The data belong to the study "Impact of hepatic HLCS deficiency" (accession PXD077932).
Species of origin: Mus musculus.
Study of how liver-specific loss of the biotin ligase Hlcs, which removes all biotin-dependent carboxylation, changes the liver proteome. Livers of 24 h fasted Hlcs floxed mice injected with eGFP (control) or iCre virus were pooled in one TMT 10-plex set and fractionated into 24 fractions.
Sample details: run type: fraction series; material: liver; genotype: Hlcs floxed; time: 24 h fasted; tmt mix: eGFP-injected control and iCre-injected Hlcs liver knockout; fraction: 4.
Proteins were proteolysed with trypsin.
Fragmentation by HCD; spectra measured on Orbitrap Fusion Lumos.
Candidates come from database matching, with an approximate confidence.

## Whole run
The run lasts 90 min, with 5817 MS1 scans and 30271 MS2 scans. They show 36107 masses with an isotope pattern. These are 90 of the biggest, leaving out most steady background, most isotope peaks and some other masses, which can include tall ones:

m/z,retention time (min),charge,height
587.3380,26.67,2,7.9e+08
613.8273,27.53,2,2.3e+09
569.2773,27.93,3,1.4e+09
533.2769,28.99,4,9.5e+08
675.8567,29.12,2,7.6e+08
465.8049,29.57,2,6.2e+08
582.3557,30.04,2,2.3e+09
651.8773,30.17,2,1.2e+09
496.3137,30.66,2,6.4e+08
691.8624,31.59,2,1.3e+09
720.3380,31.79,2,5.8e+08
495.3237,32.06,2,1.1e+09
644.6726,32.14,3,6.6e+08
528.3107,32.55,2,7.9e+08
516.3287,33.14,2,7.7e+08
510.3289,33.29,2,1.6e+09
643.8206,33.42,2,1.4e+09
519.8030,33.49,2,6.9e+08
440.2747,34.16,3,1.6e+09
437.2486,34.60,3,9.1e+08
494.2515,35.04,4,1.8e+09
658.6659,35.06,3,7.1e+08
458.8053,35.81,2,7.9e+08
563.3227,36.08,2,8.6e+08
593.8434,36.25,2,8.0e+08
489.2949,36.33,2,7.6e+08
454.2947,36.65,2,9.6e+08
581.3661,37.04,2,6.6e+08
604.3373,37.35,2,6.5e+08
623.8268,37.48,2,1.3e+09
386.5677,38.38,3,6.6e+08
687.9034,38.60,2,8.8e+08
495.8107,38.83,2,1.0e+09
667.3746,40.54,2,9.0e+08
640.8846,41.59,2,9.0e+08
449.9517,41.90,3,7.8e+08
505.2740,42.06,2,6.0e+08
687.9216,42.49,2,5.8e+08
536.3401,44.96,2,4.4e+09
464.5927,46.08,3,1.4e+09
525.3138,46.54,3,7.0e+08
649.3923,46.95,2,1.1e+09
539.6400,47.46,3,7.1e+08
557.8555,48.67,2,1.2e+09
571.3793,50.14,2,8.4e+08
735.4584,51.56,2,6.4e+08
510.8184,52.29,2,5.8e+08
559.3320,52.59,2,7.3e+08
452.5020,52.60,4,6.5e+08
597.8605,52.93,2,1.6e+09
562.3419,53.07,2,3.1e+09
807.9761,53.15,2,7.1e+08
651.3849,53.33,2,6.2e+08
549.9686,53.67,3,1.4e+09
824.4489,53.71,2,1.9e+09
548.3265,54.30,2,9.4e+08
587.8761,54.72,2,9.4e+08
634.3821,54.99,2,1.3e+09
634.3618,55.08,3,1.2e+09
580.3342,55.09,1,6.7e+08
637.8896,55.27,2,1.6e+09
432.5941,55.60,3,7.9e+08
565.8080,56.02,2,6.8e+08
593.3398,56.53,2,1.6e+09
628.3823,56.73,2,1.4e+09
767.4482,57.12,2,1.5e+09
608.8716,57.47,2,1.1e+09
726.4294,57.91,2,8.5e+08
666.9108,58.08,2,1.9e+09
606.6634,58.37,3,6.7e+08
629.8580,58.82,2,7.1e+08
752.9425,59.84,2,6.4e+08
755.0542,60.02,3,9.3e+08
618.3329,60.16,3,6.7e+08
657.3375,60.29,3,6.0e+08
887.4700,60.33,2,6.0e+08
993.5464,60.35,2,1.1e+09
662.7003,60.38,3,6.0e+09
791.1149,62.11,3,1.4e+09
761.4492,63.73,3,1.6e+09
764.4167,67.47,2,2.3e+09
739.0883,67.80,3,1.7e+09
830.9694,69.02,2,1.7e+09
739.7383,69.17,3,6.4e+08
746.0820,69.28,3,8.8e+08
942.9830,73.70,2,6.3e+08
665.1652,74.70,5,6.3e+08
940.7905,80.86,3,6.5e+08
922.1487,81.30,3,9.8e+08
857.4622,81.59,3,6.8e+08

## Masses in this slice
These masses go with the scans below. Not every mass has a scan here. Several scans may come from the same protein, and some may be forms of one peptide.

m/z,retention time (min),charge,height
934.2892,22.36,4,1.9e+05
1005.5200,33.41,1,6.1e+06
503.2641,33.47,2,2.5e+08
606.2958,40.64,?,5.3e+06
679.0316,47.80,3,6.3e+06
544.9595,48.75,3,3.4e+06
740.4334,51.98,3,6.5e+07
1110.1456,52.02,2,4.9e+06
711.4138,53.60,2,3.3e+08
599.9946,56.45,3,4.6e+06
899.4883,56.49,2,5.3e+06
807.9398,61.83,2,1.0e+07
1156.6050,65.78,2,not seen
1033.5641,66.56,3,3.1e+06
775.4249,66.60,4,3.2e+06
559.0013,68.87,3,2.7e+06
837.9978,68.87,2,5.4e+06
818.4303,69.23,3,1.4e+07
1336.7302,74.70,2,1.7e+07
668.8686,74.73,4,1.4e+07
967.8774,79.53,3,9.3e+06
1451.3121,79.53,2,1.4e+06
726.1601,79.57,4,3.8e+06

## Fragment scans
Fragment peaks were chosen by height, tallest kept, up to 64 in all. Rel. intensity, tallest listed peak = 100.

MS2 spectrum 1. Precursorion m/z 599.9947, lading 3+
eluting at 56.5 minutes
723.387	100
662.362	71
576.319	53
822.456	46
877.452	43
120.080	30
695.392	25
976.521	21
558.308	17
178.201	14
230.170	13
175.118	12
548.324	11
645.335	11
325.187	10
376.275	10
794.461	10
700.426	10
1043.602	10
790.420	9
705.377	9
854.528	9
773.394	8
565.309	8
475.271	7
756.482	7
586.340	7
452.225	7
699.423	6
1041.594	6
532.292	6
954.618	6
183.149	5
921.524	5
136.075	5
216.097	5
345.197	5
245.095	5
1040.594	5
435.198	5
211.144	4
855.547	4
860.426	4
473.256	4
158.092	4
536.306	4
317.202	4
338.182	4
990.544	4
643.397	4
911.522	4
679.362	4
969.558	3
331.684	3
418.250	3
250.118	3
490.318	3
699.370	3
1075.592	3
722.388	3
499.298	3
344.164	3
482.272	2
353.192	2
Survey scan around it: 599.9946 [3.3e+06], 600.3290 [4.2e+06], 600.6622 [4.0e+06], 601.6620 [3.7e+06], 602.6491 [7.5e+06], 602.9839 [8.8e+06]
Peak assignments:
175.12 y1+ +R
338.18 y2+ +Y
452.23 y3+ +N
565.31 y4+ +L
662.36 y5+ +P
331.68 y5++
790.42 y6+ +Q
877.45 y7+ +S
976.52 y8+ +V
1075.59 y9+ +V
317.20 b1+ +[+229.1629]-S
418.25 b2+ +T
475.27 b3+ +G
576.32 b4+ +T
723.39 b5+ +F
822.46 b6+ +V
921.52 b7+ +V
158.09 y1-NH3+
435.20 y3-NH3+
645.34 y5-NH3+
773.39 y6-NH3+
860.43 y7-NH3+
558.31 b4-H2O+
705.38 b5-H2O+
990.54 b8-H2O+
548.32 a4+
695.39 a5+
794.46 a6+
183.15 internal PL-CO
211.14 internal PL
216.10 internal SQ
325.19 internal PLN
120.08 Imm-F
136.08 Imm-Y
230.17 whole tag
Proposed peptide: [+229.1629]-STGTFVVSQPLNYR
Estimated confidence: 99%
Source protein: 4-trimethylaminobutyraldehyde dehydrogenase (Aldh9a1, Q9JLJ2)

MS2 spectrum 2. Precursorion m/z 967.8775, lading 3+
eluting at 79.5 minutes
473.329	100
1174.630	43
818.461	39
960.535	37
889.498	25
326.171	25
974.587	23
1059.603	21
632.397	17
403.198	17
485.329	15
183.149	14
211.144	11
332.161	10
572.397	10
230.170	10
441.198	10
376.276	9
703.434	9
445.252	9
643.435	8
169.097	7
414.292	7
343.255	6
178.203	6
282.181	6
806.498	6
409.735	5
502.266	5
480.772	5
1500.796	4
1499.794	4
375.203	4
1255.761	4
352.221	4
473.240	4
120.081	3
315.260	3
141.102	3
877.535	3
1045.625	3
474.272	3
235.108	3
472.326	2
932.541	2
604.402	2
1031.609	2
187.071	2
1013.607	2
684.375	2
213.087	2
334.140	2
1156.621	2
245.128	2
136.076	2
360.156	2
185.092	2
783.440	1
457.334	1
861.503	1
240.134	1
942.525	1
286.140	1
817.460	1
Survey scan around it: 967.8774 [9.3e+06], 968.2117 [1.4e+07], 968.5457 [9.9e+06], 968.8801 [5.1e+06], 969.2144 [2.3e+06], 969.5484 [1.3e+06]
Peak assignments:
376.28 y1+ +K[+229.1629]
473.33 y2+ +P
572.40 y3+ +V
643.44 y4+ +A
806.50 y5+ +Y
877.54 y6+ +A
974.59 y7+ +P
1045.63 y8+ +A
1255.76 y10+ +PL
343.26 b1+ +[+229.1629]-I
414.29 b2+ +A
485.33 b3+ +A
632.40 b4+ +F
703.43 b5+ +A
818.46 b6+ +D
889.50 b7+ +A
960.54 b8+ +A
1059.60 b9+ +V
1174.63 b10+ +D
1499.79 b13+ +PID
942.53 b8-H2O+
1156.62 b10-H2O+
315.26 a1+
457.33 a3+
604.40 a4+
861.50 a7+
932.54 a8+
1031.61 a9+
141.10 internal AP-CO
169.10 internal AP
183.15 internal PI-CO
185.09 internal DP-CO
187.07 internal AD
211.14 internal PI
213.09 internal DP
235.11 internal AY
240.13 internal APA
245.13 internal FP
282.18 internal PLA
286.14 internal AVD
326.17 internal DPI
332.16 internal PAY
334.14 internal FAD
360.16 internal DFP
403.20 internal APAY
441.20 internal DPID
473.24 internal PIDF
502.27 internal PAYAV
120.08 Imm-F
136.08 Imm-Y
230.17 whole tag
1500.80 b13+ isotope
Proposed peptide: [+229.1629]-IAAFADAAVDPIDFPLAPAYAVPK[+229.1629]
Estimated confidence: 99%
Source protein: Acetyl-CoA acetyltransferase, mitochondrial (Acat1, Q8QZT1)

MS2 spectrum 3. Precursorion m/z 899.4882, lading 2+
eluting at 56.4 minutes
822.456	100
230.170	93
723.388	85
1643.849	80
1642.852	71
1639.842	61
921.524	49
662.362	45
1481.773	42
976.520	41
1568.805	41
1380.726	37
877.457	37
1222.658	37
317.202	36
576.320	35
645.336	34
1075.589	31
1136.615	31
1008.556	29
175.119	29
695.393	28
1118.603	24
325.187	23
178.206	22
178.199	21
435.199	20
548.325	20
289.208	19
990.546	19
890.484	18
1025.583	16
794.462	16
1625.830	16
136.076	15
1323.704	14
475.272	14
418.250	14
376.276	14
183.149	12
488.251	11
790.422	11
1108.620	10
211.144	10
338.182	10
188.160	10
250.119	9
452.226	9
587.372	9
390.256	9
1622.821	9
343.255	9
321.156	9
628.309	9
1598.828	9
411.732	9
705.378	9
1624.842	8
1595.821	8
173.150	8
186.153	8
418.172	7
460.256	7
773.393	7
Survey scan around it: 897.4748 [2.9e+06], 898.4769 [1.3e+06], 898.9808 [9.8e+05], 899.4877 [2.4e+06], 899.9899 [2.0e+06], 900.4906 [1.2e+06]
The same neutral mass as scan 1, in a different charge state and at about the same time. Shared peaks include scan 1's y1+, y2+, y3+, y5+, y6+, y7+, y8+ and y9+.
Peak assignments:
175.12 y1+ +R
338.18 y2+ +Y
452.23 y3+ +N
662.36 y5+ +PL
790.42 y6+ +Q
877.46 y7+ +S
976.52 y8+ +V
1075.59 y9+ +V
1222.66 y10+ +F
1323.70 y11+ +T
1380.73 y12+ +G
1481.77 y13+ +T
317.20 b1+ +[+229.1629]-S
418.25 b2+ +T
475.27 b3+ +G
576.32 b4+ +T
723.39 b5+ +F
822.46 b6+ +V
921.52 b7+ +V
1008.56 b8+ +S
1136.62 b9+ +Q
321.16 y2-NH3+
435.20 y3-NH3+
645.34 y5-NH3+
773.39 y6-NH3+
705.38 b5-H2O+
990.55 b8-H2O+
1118.60 b9-H2O+
289.21 a1+
390.26 a2+
548.33 a4+
695.39 a5+
794.46 a6+
1108.62 a9+
890.48 precursor-H2O++
183.15 internal PL-CO
211.14 internal PL
325.19 internal PLN
488.25 internal PLNY
136.08 Imm-Y
230.17 whole tag
Proposed peptide: [+229.1629]-STGTFVVSQPLNYR
Estimated confidence: 99%
Source protein: 4-trimethylaminobutyraldehyde dehydrogenase (Aldh9a1, Q9JLJ2)

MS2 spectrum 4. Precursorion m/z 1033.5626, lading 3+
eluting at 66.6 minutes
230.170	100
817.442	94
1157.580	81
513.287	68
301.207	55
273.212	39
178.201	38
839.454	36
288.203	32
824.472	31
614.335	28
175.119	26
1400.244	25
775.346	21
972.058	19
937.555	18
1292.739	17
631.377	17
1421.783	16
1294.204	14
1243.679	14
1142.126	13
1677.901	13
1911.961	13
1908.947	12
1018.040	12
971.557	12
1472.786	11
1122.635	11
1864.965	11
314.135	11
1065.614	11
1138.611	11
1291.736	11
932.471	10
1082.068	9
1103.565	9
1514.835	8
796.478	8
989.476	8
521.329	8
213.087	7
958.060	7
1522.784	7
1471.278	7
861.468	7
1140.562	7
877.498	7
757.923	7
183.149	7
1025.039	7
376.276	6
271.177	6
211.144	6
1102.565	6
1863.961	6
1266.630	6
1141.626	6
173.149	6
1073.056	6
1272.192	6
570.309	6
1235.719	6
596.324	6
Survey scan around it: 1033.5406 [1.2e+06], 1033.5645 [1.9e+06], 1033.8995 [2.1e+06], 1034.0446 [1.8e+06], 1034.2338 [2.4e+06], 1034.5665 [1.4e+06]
Peak assignments:
175.12 y1+ +R
288.20 y2+ +L
631.38 y5+ +TIE
817.44 y7+ +GE
932.47 y8+ +D
1157.58 y10+ +PQ
1514.84 y11+ +K[+229.1629]
757.92 y11++
1677.90 y12+ +Y
839.45 y12++
1863.96 y14+ +AD
301.21 b1+ +[+229.1629]-A
513.29 b3+ +PD
614.34 b4+ +T
824.47 b6+ +PL
937.56 b7+ +L
1065.61 b8+ +Q
1122.64 b9+ +G
1235.72 b10+ +I
1421.78 b12+ +AD
971.56 b14++ +YK[+229.1629]
1141.63 b17++ +PQD
271.18 y2-NH3+
1140.56 y10-NH3+
1073.06 y17-NH3++
596.32 b4-H2O+
273.21 a1+
796.48 a6+
183.15 internal PL-CO
211.14 internal PL
213.09 internal PD
314.14 internal PDT
521.33 internal YK[+229.1629]
230.17 whole tag
972.06 b14++ isotope
1142.13 b17++ isotope
1864.97 y14+ isotope
Proposed peptide: [+229.1629]-APDTPLLQGIADYK[+229.1629]PQDGETIELR
Estimated confidence: 99%
Source protein: Transcobalamin-2 (Tcn2, O88968)

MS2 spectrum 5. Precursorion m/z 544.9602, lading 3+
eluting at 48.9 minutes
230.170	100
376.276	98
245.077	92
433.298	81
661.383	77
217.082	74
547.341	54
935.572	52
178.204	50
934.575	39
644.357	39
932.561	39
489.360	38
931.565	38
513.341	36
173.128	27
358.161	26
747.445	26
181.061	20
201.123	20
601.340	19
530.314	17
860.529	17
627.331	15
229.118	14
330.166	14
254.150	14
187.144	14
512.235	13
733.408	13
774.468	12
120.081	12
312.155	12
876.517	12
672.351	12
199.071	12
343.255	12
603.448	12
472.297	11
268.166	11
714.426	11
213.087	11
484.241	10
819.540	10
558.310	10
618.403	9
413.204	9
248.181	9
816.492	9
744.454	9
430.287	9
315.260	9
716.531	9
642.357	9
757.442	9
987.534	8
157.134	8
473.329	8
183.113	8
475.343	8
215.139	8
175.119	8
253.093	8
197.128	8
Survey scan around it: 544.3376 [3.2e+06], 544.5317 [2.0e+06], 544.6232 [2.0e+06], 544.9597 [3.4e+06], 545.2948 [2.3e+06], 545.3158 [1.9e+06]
Peak assignments:
376.28 y1+ +K[+229.1629]
433.30 y2+ +G
547.34 y3+ +N
661.38 y4+ +N
774.47 y5+ +I
245.08 b2+ +DE
358.16 b3+ +I
530.31 y3-NH3+
644.36 y4-NH3+
757.44 y5-NH3+
987.53 y7-NH3+
512.24 b5-H2O+
217.08 a2+
330.17 a3+
173.13 internal TV-CO
183.11 internal TV-H2O
187.14 internal TI-CO
197.13 internal TI-H2O
201.12 internal TV
215.14 internal TI
229.12 internal VE
230.17 whole tag
Proposed peptide: DEIATVETINNGK[+229.1629]
Estimated confidence: 99%
Source protein: 4-trimethylaminobutyraldehyde dehydrogenase (Aldh9a1, Q9JLJ2)

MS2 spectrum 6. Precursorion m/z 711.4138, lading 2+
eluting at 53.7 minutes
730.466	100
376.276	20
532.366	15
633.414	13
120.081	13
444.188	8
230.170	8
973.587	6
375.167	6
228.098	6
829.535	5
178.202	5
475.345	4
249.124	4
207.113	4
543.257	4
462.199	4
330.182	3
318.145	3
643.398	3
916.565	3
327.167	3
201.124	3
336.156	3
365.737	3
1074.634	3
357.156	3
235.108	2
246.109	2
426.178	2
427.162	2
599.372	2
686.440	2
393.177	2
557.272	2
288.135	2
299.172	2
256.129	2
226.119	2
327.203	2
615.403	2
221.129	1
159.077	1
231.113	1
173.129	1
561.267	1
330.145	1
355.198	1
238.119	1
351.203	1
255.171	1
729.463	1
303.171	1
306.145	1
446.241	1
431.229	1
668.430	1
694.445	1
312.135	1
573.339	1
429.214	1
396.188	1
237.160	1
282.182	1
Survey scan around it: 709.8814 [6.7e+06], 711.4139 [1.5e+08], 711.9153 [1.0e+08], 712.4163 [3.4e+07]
Peak assignments:
376.28 y1+ +K[+229.1629]
475.35 y2+ +V
532.37 y3+ +G
633.41 y4+ +T
730.47 y5+ +P
829.54 y6+ +V
916.57 y7+ +S
973.59 y8+ +G
1074.63 y9+ +T
201.12 b2+ +IS
615.40 y4-H2O+
330.18 b3-H2O+
431.23 b4-H2O+
173.13 a2+
159.08 internal TG
207.11 internal SF-CO
221.13 internal FT-CO
228.10 internal TGS-H2O
231.11 internal FT-H2O
235.11 internal SF
238.12 internal PTG-H2O
246.11 internal TGS
249.12 internal FT
256.13 internal PTG
288.14 internal FTG-H2O
306.15 internal FTG
318.15 internal SFT-H2O
336.16 internal SFT
355.20 internal VPTG
393.18 internal SFTG
120.08 Imm-F
230.17 whole tag
Proposed peptide: ISFTGSVPTGVK[+229.1629]
Estimated confidence: 99%
Source protein: 4-trimethylaminobutyraldehyde dehydrogenase (Aldh9a1, Q9JLJ2)

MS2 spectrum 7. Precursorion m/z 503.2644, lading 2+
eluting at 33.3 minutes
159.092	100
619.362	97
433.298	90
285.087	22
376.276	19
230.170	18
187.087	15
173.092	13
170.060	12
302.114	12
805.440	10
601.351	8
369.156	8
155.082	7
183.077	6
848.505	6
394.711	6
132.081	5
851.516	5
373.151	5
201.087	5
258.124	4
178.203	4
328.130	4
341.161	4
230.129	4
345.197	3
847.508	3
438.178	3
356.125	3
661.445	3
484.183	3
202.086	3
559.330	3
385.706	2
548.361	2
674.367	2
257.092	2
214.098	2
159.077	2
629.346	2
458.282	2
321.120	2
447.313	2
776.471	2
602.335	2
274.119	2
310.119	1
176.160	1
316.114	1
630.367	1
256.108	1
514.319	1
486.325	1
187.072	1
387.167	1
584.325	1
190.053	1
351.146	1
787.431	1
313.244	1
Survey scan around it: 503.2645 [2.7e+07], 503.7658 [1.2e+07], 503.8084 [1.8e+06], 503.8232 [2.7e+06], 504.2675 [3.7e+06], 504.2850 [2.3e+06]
Peak assignments:
376.28 y1+ +K[+229.1629]
433.30 y2+ +G
619.36 y4+ +DA
805.44 y5+ +W
201.09 b2+ +EA
387.17 b3+ +W
486.33 y3-H2O+
601.35 y4-H2O+
602.34 y4-NH3+
787.43 y5-H2O+
394.71 y5-NH3++
183.08 b2-H2O+
369.16 b3-H2O+
484.18 b4-H2O+
173.09 a2+
159.08 internal DA-CO
187.07 internal DA
230.13 internal AW-CO
258.12 internal AW
274.12 internal WD-CO
302.11 internal WD
373.15 internal AWD
159.09 Imm-W
230.17 whole tag
Proposed peptide: EAWDAGK[+229.1629]
Estimated confidence: 85%
Source protein: Acetyl-CoA acetyltransferase, mitochondrial (Acat1, Q8QZT1)

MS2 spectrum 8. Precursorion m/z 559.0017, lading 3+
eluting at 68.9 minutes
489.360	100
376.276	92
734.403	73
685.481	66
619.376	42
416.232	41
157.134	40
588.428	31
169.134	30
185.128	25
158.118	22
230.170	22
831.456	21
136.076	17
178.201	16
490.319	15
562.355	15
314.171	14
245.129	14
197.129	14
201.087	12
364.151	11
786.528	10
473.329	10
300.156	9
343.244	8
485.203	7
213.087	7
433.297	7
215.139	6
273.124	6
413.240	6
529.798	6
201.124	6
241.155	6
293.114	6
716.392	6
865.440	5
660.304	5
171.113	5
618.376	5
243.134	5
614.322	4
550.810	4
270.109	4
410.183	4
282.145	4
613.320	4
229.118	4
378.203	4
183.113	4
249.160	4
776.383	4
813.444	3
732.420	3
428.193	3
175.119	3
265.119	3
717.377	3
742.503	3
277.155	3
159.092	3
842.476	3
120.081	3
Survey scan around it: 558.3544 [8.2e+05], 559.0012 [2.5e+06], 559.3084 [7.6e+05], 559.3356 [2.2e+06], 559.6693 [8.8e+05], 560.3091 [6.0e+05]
Peak assignments:
376.28 y1+ +K[+229.1629]
489.36 y2+ +L
588.43 y3+ +V
685.48 y4+ +P
343.24 y4++
786.53 y5+ +T
185.13 b2+ +AL
314.17 b3+ +E
413.24 b4+ +V
613.32 b6+ +AE
776.38 b7+ +Y
157.13 a2+
169.13 internal PV-CO
171.11 internal VA
197.13 internal PV
201.09 internal AE
201.12 internal EV-CO
215.14 internal LT
229.12 internal EV
243.13 internal LE
249.16 internal YL-CO
265.12 internal EY-CO
277.16 internal YL
282.15 internal EVA-H2O
293.11 internal EY
300.16 internal EVA
364.15 internal AEY
378.20 internal YLT
136.08 Imm-Y
230.17 whole tag
Proposed peptide: ALEVAEYLTPVLK[+229.1629]
Estimated confidence: 99%
Source protein: Ubiquitin-like-conjugating enzyme ATG3 (Atg3, Q9CPX6)

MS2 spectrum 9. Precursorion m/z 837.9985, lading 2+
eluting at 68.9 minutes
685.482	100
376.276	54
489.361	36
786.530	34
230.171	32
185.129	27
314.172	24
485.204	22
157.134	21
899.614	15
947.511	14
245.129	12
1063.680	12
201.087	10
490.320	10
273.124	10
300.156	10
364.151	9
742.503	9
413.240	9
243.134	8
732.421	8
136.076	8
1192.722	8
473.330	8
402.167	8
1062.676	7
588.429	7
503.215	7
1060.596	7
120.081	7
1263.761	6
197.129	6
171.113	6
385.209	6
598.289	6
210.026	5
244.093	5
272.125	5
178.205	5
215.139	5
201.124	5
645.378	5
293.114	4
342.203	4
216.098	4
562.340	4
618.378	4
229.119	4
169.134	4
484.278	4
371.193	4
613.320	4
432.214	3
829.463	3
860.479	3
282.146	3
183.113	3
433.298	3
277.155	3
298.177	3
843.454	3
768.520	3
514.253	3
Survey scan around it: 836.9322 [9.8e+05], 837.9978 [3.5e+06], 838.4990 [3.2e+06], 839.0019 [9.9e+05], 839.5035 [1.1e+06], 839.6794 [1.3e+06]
The same neutral mass as scan 8, at another charge and at about the same time. The peaks in common include scan 8's b3+, b4+, b6+, y1+, y2+, y3+, y4+ and y5+.
Peak assignments:
376.28 y1+ +K[+229.1629]
489.36 y2+ +L
588.43 y3+ +V
685.48 y4+ +P
786.53 y5+ +T
899.61 y6+ +L
1062.68 y7+ +Y
185.13 b2+ +AL
314.17 b3+ +E
413.24 b4+ +V
484.28 b5+ +A
613.32 b6+ +E
768.52 y5-H2O+
157.13 a2+
169.13 internal PV-CO
171.11 internal VA
197.13 internal PV
201.09 internal AE
201.12 internal EV-CO
215.14 internal LT
229.12 internal EV
243.13 internal LE
277.16 internal YL
282.15 internal EVA-H2O
293.11 internal EY
298.18 internal TPV
300.16 internal EVA
342.20 internal LEV
364.15 internal AEY
136.08 Imm-Y
230.17 whole tag
Proposed peptide: ALEVAEYLTPVLK[+229.1629]
Estimated confidence: 99%
Source protein: Ubiquitin-like-conjugating enzyme ATG3 (Atg3, Q9CPX6)

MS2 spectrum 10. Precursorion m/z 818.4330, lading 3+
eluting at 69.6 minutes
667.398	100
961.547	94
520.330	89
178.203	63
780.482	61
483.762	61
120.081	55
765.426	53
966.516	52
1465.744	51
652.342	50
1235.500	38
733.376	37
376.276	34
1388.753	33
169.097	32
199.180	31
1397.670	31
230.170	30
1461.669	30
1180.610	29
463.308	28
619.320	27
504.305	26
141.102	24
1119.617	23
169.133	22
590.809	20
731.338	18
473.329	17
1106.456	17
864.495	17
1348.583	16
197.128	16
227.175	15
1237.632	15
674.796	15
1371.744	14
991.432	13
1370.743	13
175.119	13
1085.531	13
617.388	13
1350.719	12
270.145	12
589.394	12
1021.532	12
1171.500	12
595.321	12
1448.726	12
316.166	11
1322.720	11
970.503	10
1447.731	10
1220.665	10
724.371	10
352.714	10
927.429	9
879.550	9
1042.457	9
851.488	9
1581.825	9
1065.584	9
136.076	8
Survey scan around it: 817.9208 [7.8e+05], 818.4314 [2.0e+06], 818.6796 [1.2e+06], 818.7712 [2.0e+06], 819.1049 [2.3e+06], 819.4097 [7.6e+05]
Peak assignments:
376.28 y1+ +K[+229.1629]
463.31 y2+ +S
520.33 y3+ +G
667.40 y4+ +F
780.48 y5+ +L
879.55 y6+ +V
227.18 b2+ +IL
970.50 b8+
1085.53 b9+ +D
1461.67 b12+ +NFD
731.34 b12++
1021.53 b9-CH4SO+
1397.67 b12-CH4SO+
199.18 a2+
120.08 Imm-F
230.17 whole tag
Proposed peptide: ILEDM[+15.9949]RPVDNFDLVLFGSK[+229.1629]
Estimated confidence: 95%
Source protein: Inter-alpha-trypsin inhibitor heavy chain H1 (Itih1, Q61702)

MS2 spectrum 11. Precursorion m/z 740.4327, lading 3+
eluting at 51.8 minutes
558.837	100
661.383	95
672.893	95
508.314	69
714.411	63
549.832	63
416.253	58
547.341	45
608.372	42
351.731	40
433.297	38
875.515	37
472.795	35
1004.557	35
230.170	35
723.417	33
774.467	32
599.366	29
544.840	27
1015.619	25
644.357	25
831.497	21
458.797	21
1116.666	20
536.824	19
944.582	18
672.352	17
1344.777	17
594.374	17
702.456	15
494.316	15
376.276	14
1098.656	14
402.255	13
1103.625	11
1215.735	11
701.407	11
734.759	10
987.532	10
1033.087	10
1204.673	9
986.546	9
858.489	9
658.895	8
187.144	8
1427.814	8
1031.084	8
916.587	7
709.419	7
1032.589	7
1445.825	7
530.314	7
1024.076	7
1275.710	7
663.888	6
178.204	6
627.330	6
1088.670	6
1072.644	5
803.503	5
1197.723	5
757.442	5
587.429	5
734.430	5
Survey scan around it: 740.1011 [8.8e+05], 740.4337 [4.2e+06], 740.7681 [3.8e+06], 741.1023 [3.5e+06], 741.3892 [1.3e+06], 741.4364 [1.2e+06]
Compared with scan 5, the neutral mass is about 586.42 Da heavier. Recurring here: scan 5's y1+, y2+, y3+, y4+ and y5+. Shifted by that mass: scan 5's b2+ to 831.50 (b3+ here), b3+ to 944.58 (b4+ here).
Peak assignments:
376.28 y1+ +K[+229.1629]
433.30 y2+ +G
547.34 y3+ +N
661.38 y4+ +N
774.47 y5+ +I
875.52 y6+ +T
1004.56 y7+ +E
1103.63 y8+ +V
1204.67 y9+ +T
1275.71 y10+ +A
587.43 b1+ +[+229.1629]-K[+229.1629]
702.46 b2+ +D
351.73 b2++
831.50 b3+ +E
416.25 b3++
944.58 b4+ +I
472.80 b4++
1015.62 b5+ +A
508.31 b5++
1116.67 b6+ +T
558.84 b6++
1215.74 b7+ +V
608.37 b7++
1344.78 b8+ +E
672.89 b8++
1445.83 b9+ +T
723.42 b9++
530.31 y3-NH3+
644.36 y4-NH3+
757.44 y5-NH3+
858.49 y6-NH3+
986.55 y7-H2O+
987.53 y7-NH3+
1098.66 b6-H2O+
549.83 b6-H2O++
1197.72 b7-H2O+
599.37 b7-H2O++
663.89 b8-H2O++
1427.81 b9-H2O+
714.41 b9-H2O++
803.50 a3+
916.59 a4+
1088.67 a6+
734.43 precursor-H2O+++
734.76 precursor-NH3+++
230.17 whole tag
Proposed peptide: [+229.1629]-K[+229.1629]DEIATVETINNGK[+229.1629]
Estimated confidence: 99%
Source protein: 4-trimethylaminobutyraldehyde dehydrogenase (Aldh9a1, Q9JLJ2)

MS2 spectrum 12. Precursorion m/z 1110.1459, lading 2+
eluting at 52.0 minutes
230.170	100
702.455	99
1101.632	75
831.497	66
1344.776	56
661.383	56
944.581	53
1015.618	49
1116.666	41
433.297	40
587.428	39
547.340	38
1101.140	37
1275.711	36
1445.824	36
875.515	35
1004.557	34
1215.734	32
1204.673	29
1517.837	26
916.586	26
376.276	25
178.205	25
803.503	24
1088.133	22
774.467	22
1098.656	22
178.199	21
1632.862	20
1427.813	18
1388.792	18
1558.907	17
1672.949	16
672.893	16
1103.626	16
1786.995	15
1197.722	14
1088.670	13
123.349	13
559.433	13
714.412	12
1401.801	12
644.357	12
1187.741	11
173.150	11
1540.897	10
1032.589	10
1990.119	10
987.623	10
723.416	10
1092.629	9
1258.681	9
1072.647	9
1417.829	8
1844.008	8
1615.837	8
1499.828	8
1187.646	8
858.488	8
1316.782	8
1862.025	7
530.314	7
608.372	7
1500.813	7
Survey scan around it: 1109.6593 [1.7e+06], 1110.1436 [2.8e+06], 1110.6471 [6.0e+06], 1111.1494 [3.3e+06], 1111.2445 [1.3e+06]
Same neutral mass as scan 11, in a different charge state and at about the same time. The peaks in common include scan 11's y3+, y4+, y5+, y6+, y7+, y8+, y9+ and y10+.
Peak assignments:
376.28 y1+ +K[+229.1629]
433.30 y2+ +G
547.34 y3+ +N
661.38 y4+ +N
774.47 y5+ +I
875.52 y6+ +T
1004.56 y7+ +E
1103.63 y8+ +V
1204.67 y9+ +T
1275.71 y10+ +A
1388.79 y11+ +I
1517.84 y12+ +E
1632.86 y13+ +D
587.43 b1+ +[+229.1629]-K[+229.1629]
702.46 b2+ +D
831.50 b3+ +E
944.58 b4+ +I
1015.62 b5+ +A
1116.67 b6+ +T
1215.73 b7+ +V
608.37 b7++
1344.78 b8+ +E
672.89 b8++
1445.82 b9+ +T
723.42 b9++
1558.91 b10+ +I
1672.95 b11+ +N
1787.00 b12+ +N
1844.01 b13+ +G
530.31 y3-NH3+
644.36 y4-NH3+
858.49 y6-NH3+
1187.65 y9-NH3+
1258.68 y10-NH3+
1499.83 y12-H2O+
1500.81 y12-NH3+
1615.84 y13-NH3+
1098.66 b6-H2O+
1197.72 b7-H2O+
1427.81 b9-H2O+
714.41 b9-H2O++
1540.90 b10-H2O+
559.43 a1+
803.50 a3+
916.59 a4+
987.62 a5+
1088.67 a6+
1187.74 a7+
1316.78 a8+
1417.83 a9+
1101.14 precursor-H2O++
1101.63 precursor-NH3++
230.17 whole tag
Proposed peptide: [+229.1629]-K[+229.1629]DEIATVETINNGK[+229.1629]
Estimated confidence: 99%
Source protein: 4-trimethylaminobutyraldehyde dehydrogenase (Aldh9a1, Q9JLJ2)

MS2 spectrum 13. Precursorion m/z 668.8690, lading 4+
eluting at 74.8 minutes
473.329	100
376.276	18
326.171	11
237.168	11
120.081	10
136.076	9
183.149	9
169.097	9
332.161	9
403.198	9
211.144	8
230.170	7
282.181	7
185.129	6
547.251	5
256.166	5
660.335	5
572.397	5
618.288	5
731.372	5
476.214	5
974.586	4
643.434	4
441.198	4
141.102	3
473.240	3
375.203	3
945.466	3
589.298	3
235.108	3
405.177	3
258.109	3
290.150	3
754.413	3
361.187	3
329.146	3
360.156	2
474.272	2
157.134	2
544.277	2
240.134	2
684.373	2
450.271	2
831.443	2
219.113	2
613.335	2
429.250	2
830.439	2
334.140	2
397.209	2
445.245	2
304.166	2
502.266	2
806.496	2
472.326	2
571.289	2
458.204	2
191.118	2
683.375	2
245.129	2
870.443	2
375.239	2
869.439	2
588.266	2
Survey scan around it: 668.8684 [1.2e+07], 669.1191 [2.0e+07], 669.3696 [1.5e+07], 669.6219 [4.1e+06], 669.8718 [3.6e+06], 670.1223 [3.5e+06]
Compared with scan 2, this peptide measures about 229.16 Da lighter. Shared peaks include that scan's y1+, y2+, y3+, y4+, y5+ and y7+. Moved by the same mass: scan 2's b2+ to 185.13, b3+ to 256.17, b5+ to 474.27, b6+ to 589.30, b7+ to 660.34.
Peak assignments:
376.28 y1+ +K[+229.1629]
473.33 y2+ +P
237.17 y2++
572.40 y3+ +V
643.43 y4+ +A
806.50 y5+ +Y
974.59 y7+ +PA
185.13 b2+ +IA
256.17 b3+ +A
474.27 b5+ +FA
589.30 b6+ +D
660.34 b7+ +A
731.37 b8+ +A
830.44 b9+ +V
945.47 b10+ +D
571.29 b6-H2O+
157.13 a2+
141.10 internal AP-CO
169.10 internal AP
183.15 internal PI-CO
191.12 internal AF-CO
211.14 internal PI
219.11 internal AF
235.11 internal AY
240.13 internal APA
245.13 internal FP
258.11 internal ADA
282.18 internal PLA
290.15 internal AAF
326.17 internal DPI
329.15 internal ADAA
332.16 internal PAY
334.14 internal FAD
360.16 internal DFP
361.19 internal AAFA
403.20 internal APAY
405.18 internal AFAD
429.25 internal FPLA
441.20 internal DPID
450.27 internal PLAPA
473.24 internal PIDF
502.27 internal PAYAV
613.34 internal PLAPAY
683.38 internal PIDFPL
120.08 Imm-F
136.08 Imm-Y
230.17 whole tag
Proposed peptide: IAAFADAAVDPIDFPLAPAYAVPK[+229.1629]
Estimated confidence: 99%
Source protein: Acetyl-CoA acetyltransferase, mitochondrial (Acat1, Q8QZT1)

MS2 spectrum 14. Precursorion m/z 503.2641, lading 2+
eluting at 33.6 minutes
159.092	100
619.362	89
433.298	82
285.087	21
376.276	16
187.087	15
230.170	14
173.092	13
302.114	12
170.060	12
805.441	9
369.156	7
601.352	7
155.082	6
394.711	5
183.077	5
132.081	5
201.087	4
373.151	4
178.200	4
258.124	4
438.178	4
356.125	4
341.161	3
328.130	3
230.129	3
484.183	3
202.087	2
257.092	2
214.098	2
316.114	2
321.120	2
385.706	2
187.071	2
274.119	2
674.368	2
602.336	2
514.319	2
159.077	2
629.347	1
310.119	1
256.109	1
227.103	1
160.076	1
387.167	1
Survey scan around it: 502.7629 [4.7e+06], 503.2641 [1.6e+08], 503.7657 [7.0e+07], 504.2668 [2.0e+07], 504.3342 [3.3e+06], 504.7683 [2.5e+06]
The same precursor as scan 7 and at about the same time. Recurring here: that scan's b2+, b3+, y1+, y2+, y4+ and y5+.
Peak assignments:
376.28 y1+ +K[+229.1629]
433.30 y2+ +G
619.36 y4+ +DA
805.44 y5+ +W
201.09 b2+ +EA
387.17 b3+ +W
601.35 y4-H2O+
602.34 y4-NH3+
394.71 y5-NH3++
183.08 b2-H2O+
369.16 b3-H2O+
484.18 b4-H2O+
173.09 a2+
159.08 internal DA-CO
187.07 internal DA
230.13 internal AW-CO
258.12 internal AW
274.12 internal WD-CO
302.11 internal WD
373.15 internal AWD
159.09 Imm-W
230.17 whole tag
Proposed peptide: EAWDAGK[+229.1629]
Estimated confidence: 85%
Source protein: Acetyl-CoA acetyltransferase, mitochondrial (Acat1, Q8QZT1)

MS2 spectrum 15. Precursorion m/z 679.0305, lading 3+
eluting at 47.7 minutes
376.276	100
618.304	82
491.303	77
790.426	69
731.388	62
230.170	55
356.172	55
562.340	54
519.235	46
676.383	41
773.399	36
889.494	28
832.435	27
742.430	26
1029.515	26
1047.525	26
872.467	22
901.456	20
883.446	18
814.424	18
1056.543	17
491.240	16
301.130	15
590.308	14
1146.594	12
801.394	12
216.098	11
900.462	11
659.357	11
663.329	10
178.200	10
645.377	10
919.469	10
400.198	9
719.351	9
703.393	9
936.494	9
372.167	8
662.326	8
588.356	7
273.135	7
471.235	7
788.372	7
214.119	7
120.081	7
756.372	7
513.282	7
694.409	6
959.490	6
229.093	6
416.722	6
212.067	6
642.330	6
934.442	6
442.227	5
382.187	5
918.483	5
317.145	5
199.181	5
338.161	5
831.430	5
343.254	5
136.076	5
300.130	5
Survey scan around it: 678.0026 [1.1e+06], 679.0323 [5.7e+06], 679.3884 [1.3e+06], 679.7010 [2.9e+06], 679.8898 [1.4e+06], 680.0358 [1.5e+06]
Peak assignments:
376.28 y1+ +K[+229.1629]
491.30 y2+ +D
562.34 y3+ +A
676.38 y4+ +N
790.43 y5+ +N
889.49 y6+ +V
356.17 b3+ +FAH
519.24 b4+ +Y
618.30 b5+ +V
731.39 b6+ +I
832.44 b7+ +T
416.72 b7++
919.47 b8+ +S
1047.53 b9+ +Q
1146.59 b10+ +V
659.36 y4-NH3+
773.40 y5-NH3+
872.47 y6-NH3+
338.16 b3-H2O+
814.42 b7-H2O+
901.46 b8-H2O+
1029.52 b9-H2O+
491.24 a4+
590.31 a5+
703.39 a6+
214.12 internal VN
216.10 internal SQ
229.09 internal NN
273.14 internal HY-CO
300.13 internal NNA
301.13 internal HY
317.15 internal TSQ
372.17 internal AHY
400.20 internal HYV
471.24 internal AHYV
513.28 internal HYVI
120.08 Imm-F
136.08 Imm-Y
230.17 whole tag
Proposed peptide: FAHYVITSQVVNNADK[+229.1629]
Estimated confidence: 99%
Source protein: Inter-alpha-trypsin inhibitor heavy chain H1 (Itih1, Q61702)

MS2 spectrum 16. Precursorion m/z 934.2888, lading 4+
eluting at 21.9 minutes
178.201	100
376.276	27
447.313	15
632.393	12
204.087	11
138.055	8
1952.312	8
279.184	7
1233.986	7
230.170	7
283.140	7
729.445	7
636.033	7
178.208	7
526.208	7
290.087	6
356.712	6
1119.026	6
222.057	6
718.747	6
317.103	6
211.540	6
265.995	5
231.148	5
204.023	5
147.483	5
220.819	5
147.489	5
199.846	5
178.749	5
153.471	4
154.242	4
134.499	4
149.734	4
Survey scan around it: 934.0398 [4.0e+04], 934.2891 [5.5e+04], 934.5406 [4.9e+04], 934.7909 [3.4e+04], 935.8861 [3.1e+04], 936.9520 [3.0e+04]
Peak assignments: no ion series assigned
Proposed peptide: no peptide assigned

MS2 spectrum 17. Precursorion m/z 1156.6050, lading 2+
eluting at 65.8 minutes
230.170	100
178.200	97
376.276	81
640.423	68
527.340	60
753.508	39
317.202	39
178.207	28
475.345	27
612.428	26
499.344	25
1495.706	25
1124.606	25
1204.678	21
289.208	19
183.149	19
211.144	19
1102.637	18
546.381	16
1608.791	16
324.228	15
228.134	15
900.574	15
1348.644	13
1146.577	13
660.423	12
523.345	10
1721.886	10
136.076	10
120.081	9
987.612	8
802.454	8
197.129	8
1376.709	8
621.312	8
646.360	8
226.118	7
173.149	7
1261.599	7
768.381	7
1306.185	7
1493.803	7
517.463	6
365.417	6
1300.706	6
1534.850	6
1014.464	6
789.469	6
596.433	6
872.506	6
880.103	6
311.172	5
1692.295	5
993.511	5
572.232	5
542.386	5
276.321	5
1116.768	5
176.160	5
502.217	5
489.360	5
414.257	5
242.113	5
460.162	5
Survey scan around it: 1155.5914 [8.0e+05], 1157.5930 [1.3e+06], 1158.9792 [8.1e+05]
Peak assignments:
376.28 y1+ +K[+229.1629]
475.35 y2+ +V
546.38 y3+ +A
660.42 y4+ +N
789.47 y5+ +E
317.20 b1+ +[+229.1629]-S
414.26 b2+ +P
527.34 b3+ +L
640.42 b4+ +I
753.51 b5+ +I
900.57 b6+ +F
987.61 b7+ +S
1102.64 b8+ +D
1376.71 b10+ +C[+57.0215]N
872.51 y6-CH4SO+
1146.58 y8-CH4SO+
1261.60 y9-CH4SO+
1348.64 y10-CH4SO+
1495.71 y11-CH4SO+
1608.79 y12-CH4SO+
289.21 a1+
499.34 a3+
612.43 a4+
1124.61 precursor-CH4SO++
183.15 internal PL-CO
211.14 internal PL
324.23 internal PLI
120.08 Imm-F
230.17 whole tag
Proposed peptide: [+229.1629]-SPLIIFSDC[+57.0215]NM[+15.9949]ENAVK[+229.1629]
Estimated confidence: 99%
Source protein: 4-trimethylaminobutyraldehyde dehydrogenase (Aldh9a1, Q9JLJ2)

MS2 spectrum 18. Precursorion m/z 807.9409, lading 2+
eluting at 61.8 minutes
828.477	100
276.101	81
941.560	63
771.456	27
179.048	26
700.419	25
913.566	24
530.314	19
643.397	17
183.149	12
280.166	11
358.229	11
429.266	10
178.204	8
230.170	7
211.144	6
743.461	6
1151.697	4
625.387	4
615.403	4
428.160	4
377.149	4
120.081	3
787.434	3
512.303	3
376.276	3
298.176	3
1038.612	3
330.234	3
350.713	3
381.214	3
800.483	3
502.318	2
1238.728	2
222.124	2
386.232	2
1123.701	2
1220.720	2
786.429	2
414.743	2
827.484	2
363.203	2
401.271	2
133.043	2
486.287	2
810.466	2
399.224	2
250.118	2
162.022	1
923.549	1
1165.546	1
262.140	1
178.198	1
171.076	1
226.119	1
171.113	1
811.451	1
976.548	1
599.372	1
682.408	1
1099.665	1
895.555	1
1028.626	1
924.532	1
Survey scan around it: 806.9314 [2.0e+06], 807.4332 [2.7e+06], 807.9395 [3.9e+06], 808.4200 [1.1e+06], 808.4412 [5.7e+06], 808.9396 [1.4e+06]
Peak assignments:
179.05 y1+ +C[+57.0215]
276.10 y2+ +P
377.15 y3+ +T
358.23 b1+ +[+229.1629]-Q
429.27 b2+ +A
530.31 b3+ +T
643.40 b4+ +L
700.42 b5+ +G
771.46 b6+ +A
828.48 b7+ +G
941.56 b8+ +L
1038.61 b9+ +P
1151.70 b10+ +I
1238.73 b11+ +S
512.30 b3-H2O+
625.39 b4-H2O+
682.41 b5-H2O+
810.47 b7-H2O+
811.45 b7-NH3+
923.55 b8-H2O+
924.53 b8-NH3+
1220.72 b11-H2O+
330.23 a1+
401.27 a2+
502.32 a3+
615.40 a4+
743.46 a6+
800.48 a7+
913.57 a8+
1123.70 a10+
171.11 internal LG
183.15 internal LP-CO
211.14 internal LP
280.17 internal PIS-H2O
298.18 internal PIS
399.22 internal PIST
133.04 Imm-C(cam)
230.17 whole tag
Proposed peptide: [+229.1629]-QATLGAGLPISTPC[+57.0215]
Estimated confidence: 99%
Source protein: Acetyl-CoA acetyltransferase, mitochondrial (Acat1, Q8QZT1)

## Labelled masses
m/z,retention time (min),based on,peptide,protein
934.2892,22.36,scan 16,unassigned,-
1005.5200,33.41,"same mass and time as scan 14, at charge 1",EAWDAGK[+229.1629],Acat1
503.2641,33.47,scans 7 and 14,EAWDAGK[+229.1629],Acat1
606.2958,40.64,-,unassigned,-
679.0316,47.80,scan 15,FAHYVITSQVVNNADK[+229.1629],Itih1
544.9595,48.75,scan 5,DEIATVETINNGK[+229.1629],Aldh9a1
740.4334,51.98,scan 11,[+229.1629]-K[+229.1629]DEIATVETINNGK[+229.1629],Aldh9a1
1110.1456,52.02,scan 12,[+229.1629]-K[+229.1629]DEIATVETINNGK[+229.1629],Aldh9a1
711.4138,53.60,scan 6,ISFTGSVPTGVK[+229.1629],Aldh9a1
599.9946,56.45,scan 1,[+229.1629]-STGTFVVSQPLNYR,Aldh9a1
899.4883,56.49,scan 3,[+229.1629]-STGTFVVSQPLNYR,Aldh9a1
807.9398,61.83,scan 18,[+229.1629]-QATLGAGLPISTPC[+57.0215],Acat1
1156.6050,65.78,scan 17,[+229.1629]-SPLIIFSDC[+57.0215]NM[+15.9949]ENAVK[+229.1629],Aldh9a1
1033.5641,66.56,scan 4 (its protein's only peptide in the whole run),[+229.1629]-APDTPLLQGIADYK[+229.1629]PQDGETIELR,Tcn2 (rests on one peptide)
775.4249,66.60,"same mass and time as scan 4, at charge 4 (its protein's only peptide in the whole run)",[+229.1629]-APDTPLLQGIADYK[+229.1629]PQDGETIELR,Tcn2 (rests on one peptide)
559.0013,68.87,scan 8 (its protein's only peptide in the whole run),ALEVAEYLTPVLK[+229.1629],Atg3 (rests on one peptide)
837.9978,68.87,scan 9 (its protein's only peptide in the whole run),ALEVAEYLTPVLK[+229.1629],Atg3 (rests on one peptide)
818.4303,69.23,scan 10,ILEDM[+15.9949]RPVDNFDLVLFGSK[+229.1629],Itih1
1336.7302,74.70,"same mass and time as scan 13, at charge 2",IAAFADAAVDPIDFPLAPAYAVPK[+229.1629],Acat1
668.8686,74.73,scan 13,IAAFADAAVDPIDFPLAPAYAVPK[+229.1629],Acat1
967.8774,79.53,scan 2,[+229.1629]-IAAFADAAVDPIDFPLAPAYAVPK[+229.1629],Acat1
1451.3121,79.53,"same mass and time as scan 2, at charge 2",[+229.1629]-IAAFADAAVDPIDFPLAPAYAVPK[+229.1629],Acat1
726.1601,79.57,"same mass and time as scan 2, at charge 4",[+229.1629]-IAAFADAAVDPIDFPLAPAYAVPK[+229.1629],Acat1

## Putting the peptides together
- Scans 1, 3, 5, 6, 11, 12 and 17: 5 peptides of 4-trimethylaminobutyraldehyde dehydrogenase (Aldh9a1, Q9JLJ2). These scans cover residues 2-15, 88-101, 228-239 and 259-274 of its 494 residues.
- Scans 2, 7, 13, 14 and 18: 3 peptides of Acetyl-CoA acetyltransferase, mitochondrial (Acat1, Q8QZT1). These scans cover residues 103-116, 221-227 and 309-332 of its 424 residues.
- Scans 10 and 15: 2 peptides of Inter-alpha-trypsin inhibitor heavy chain H1 (Itih1, Q61702). These scans cover residues 63-78 and 315-333 of its 907 residues.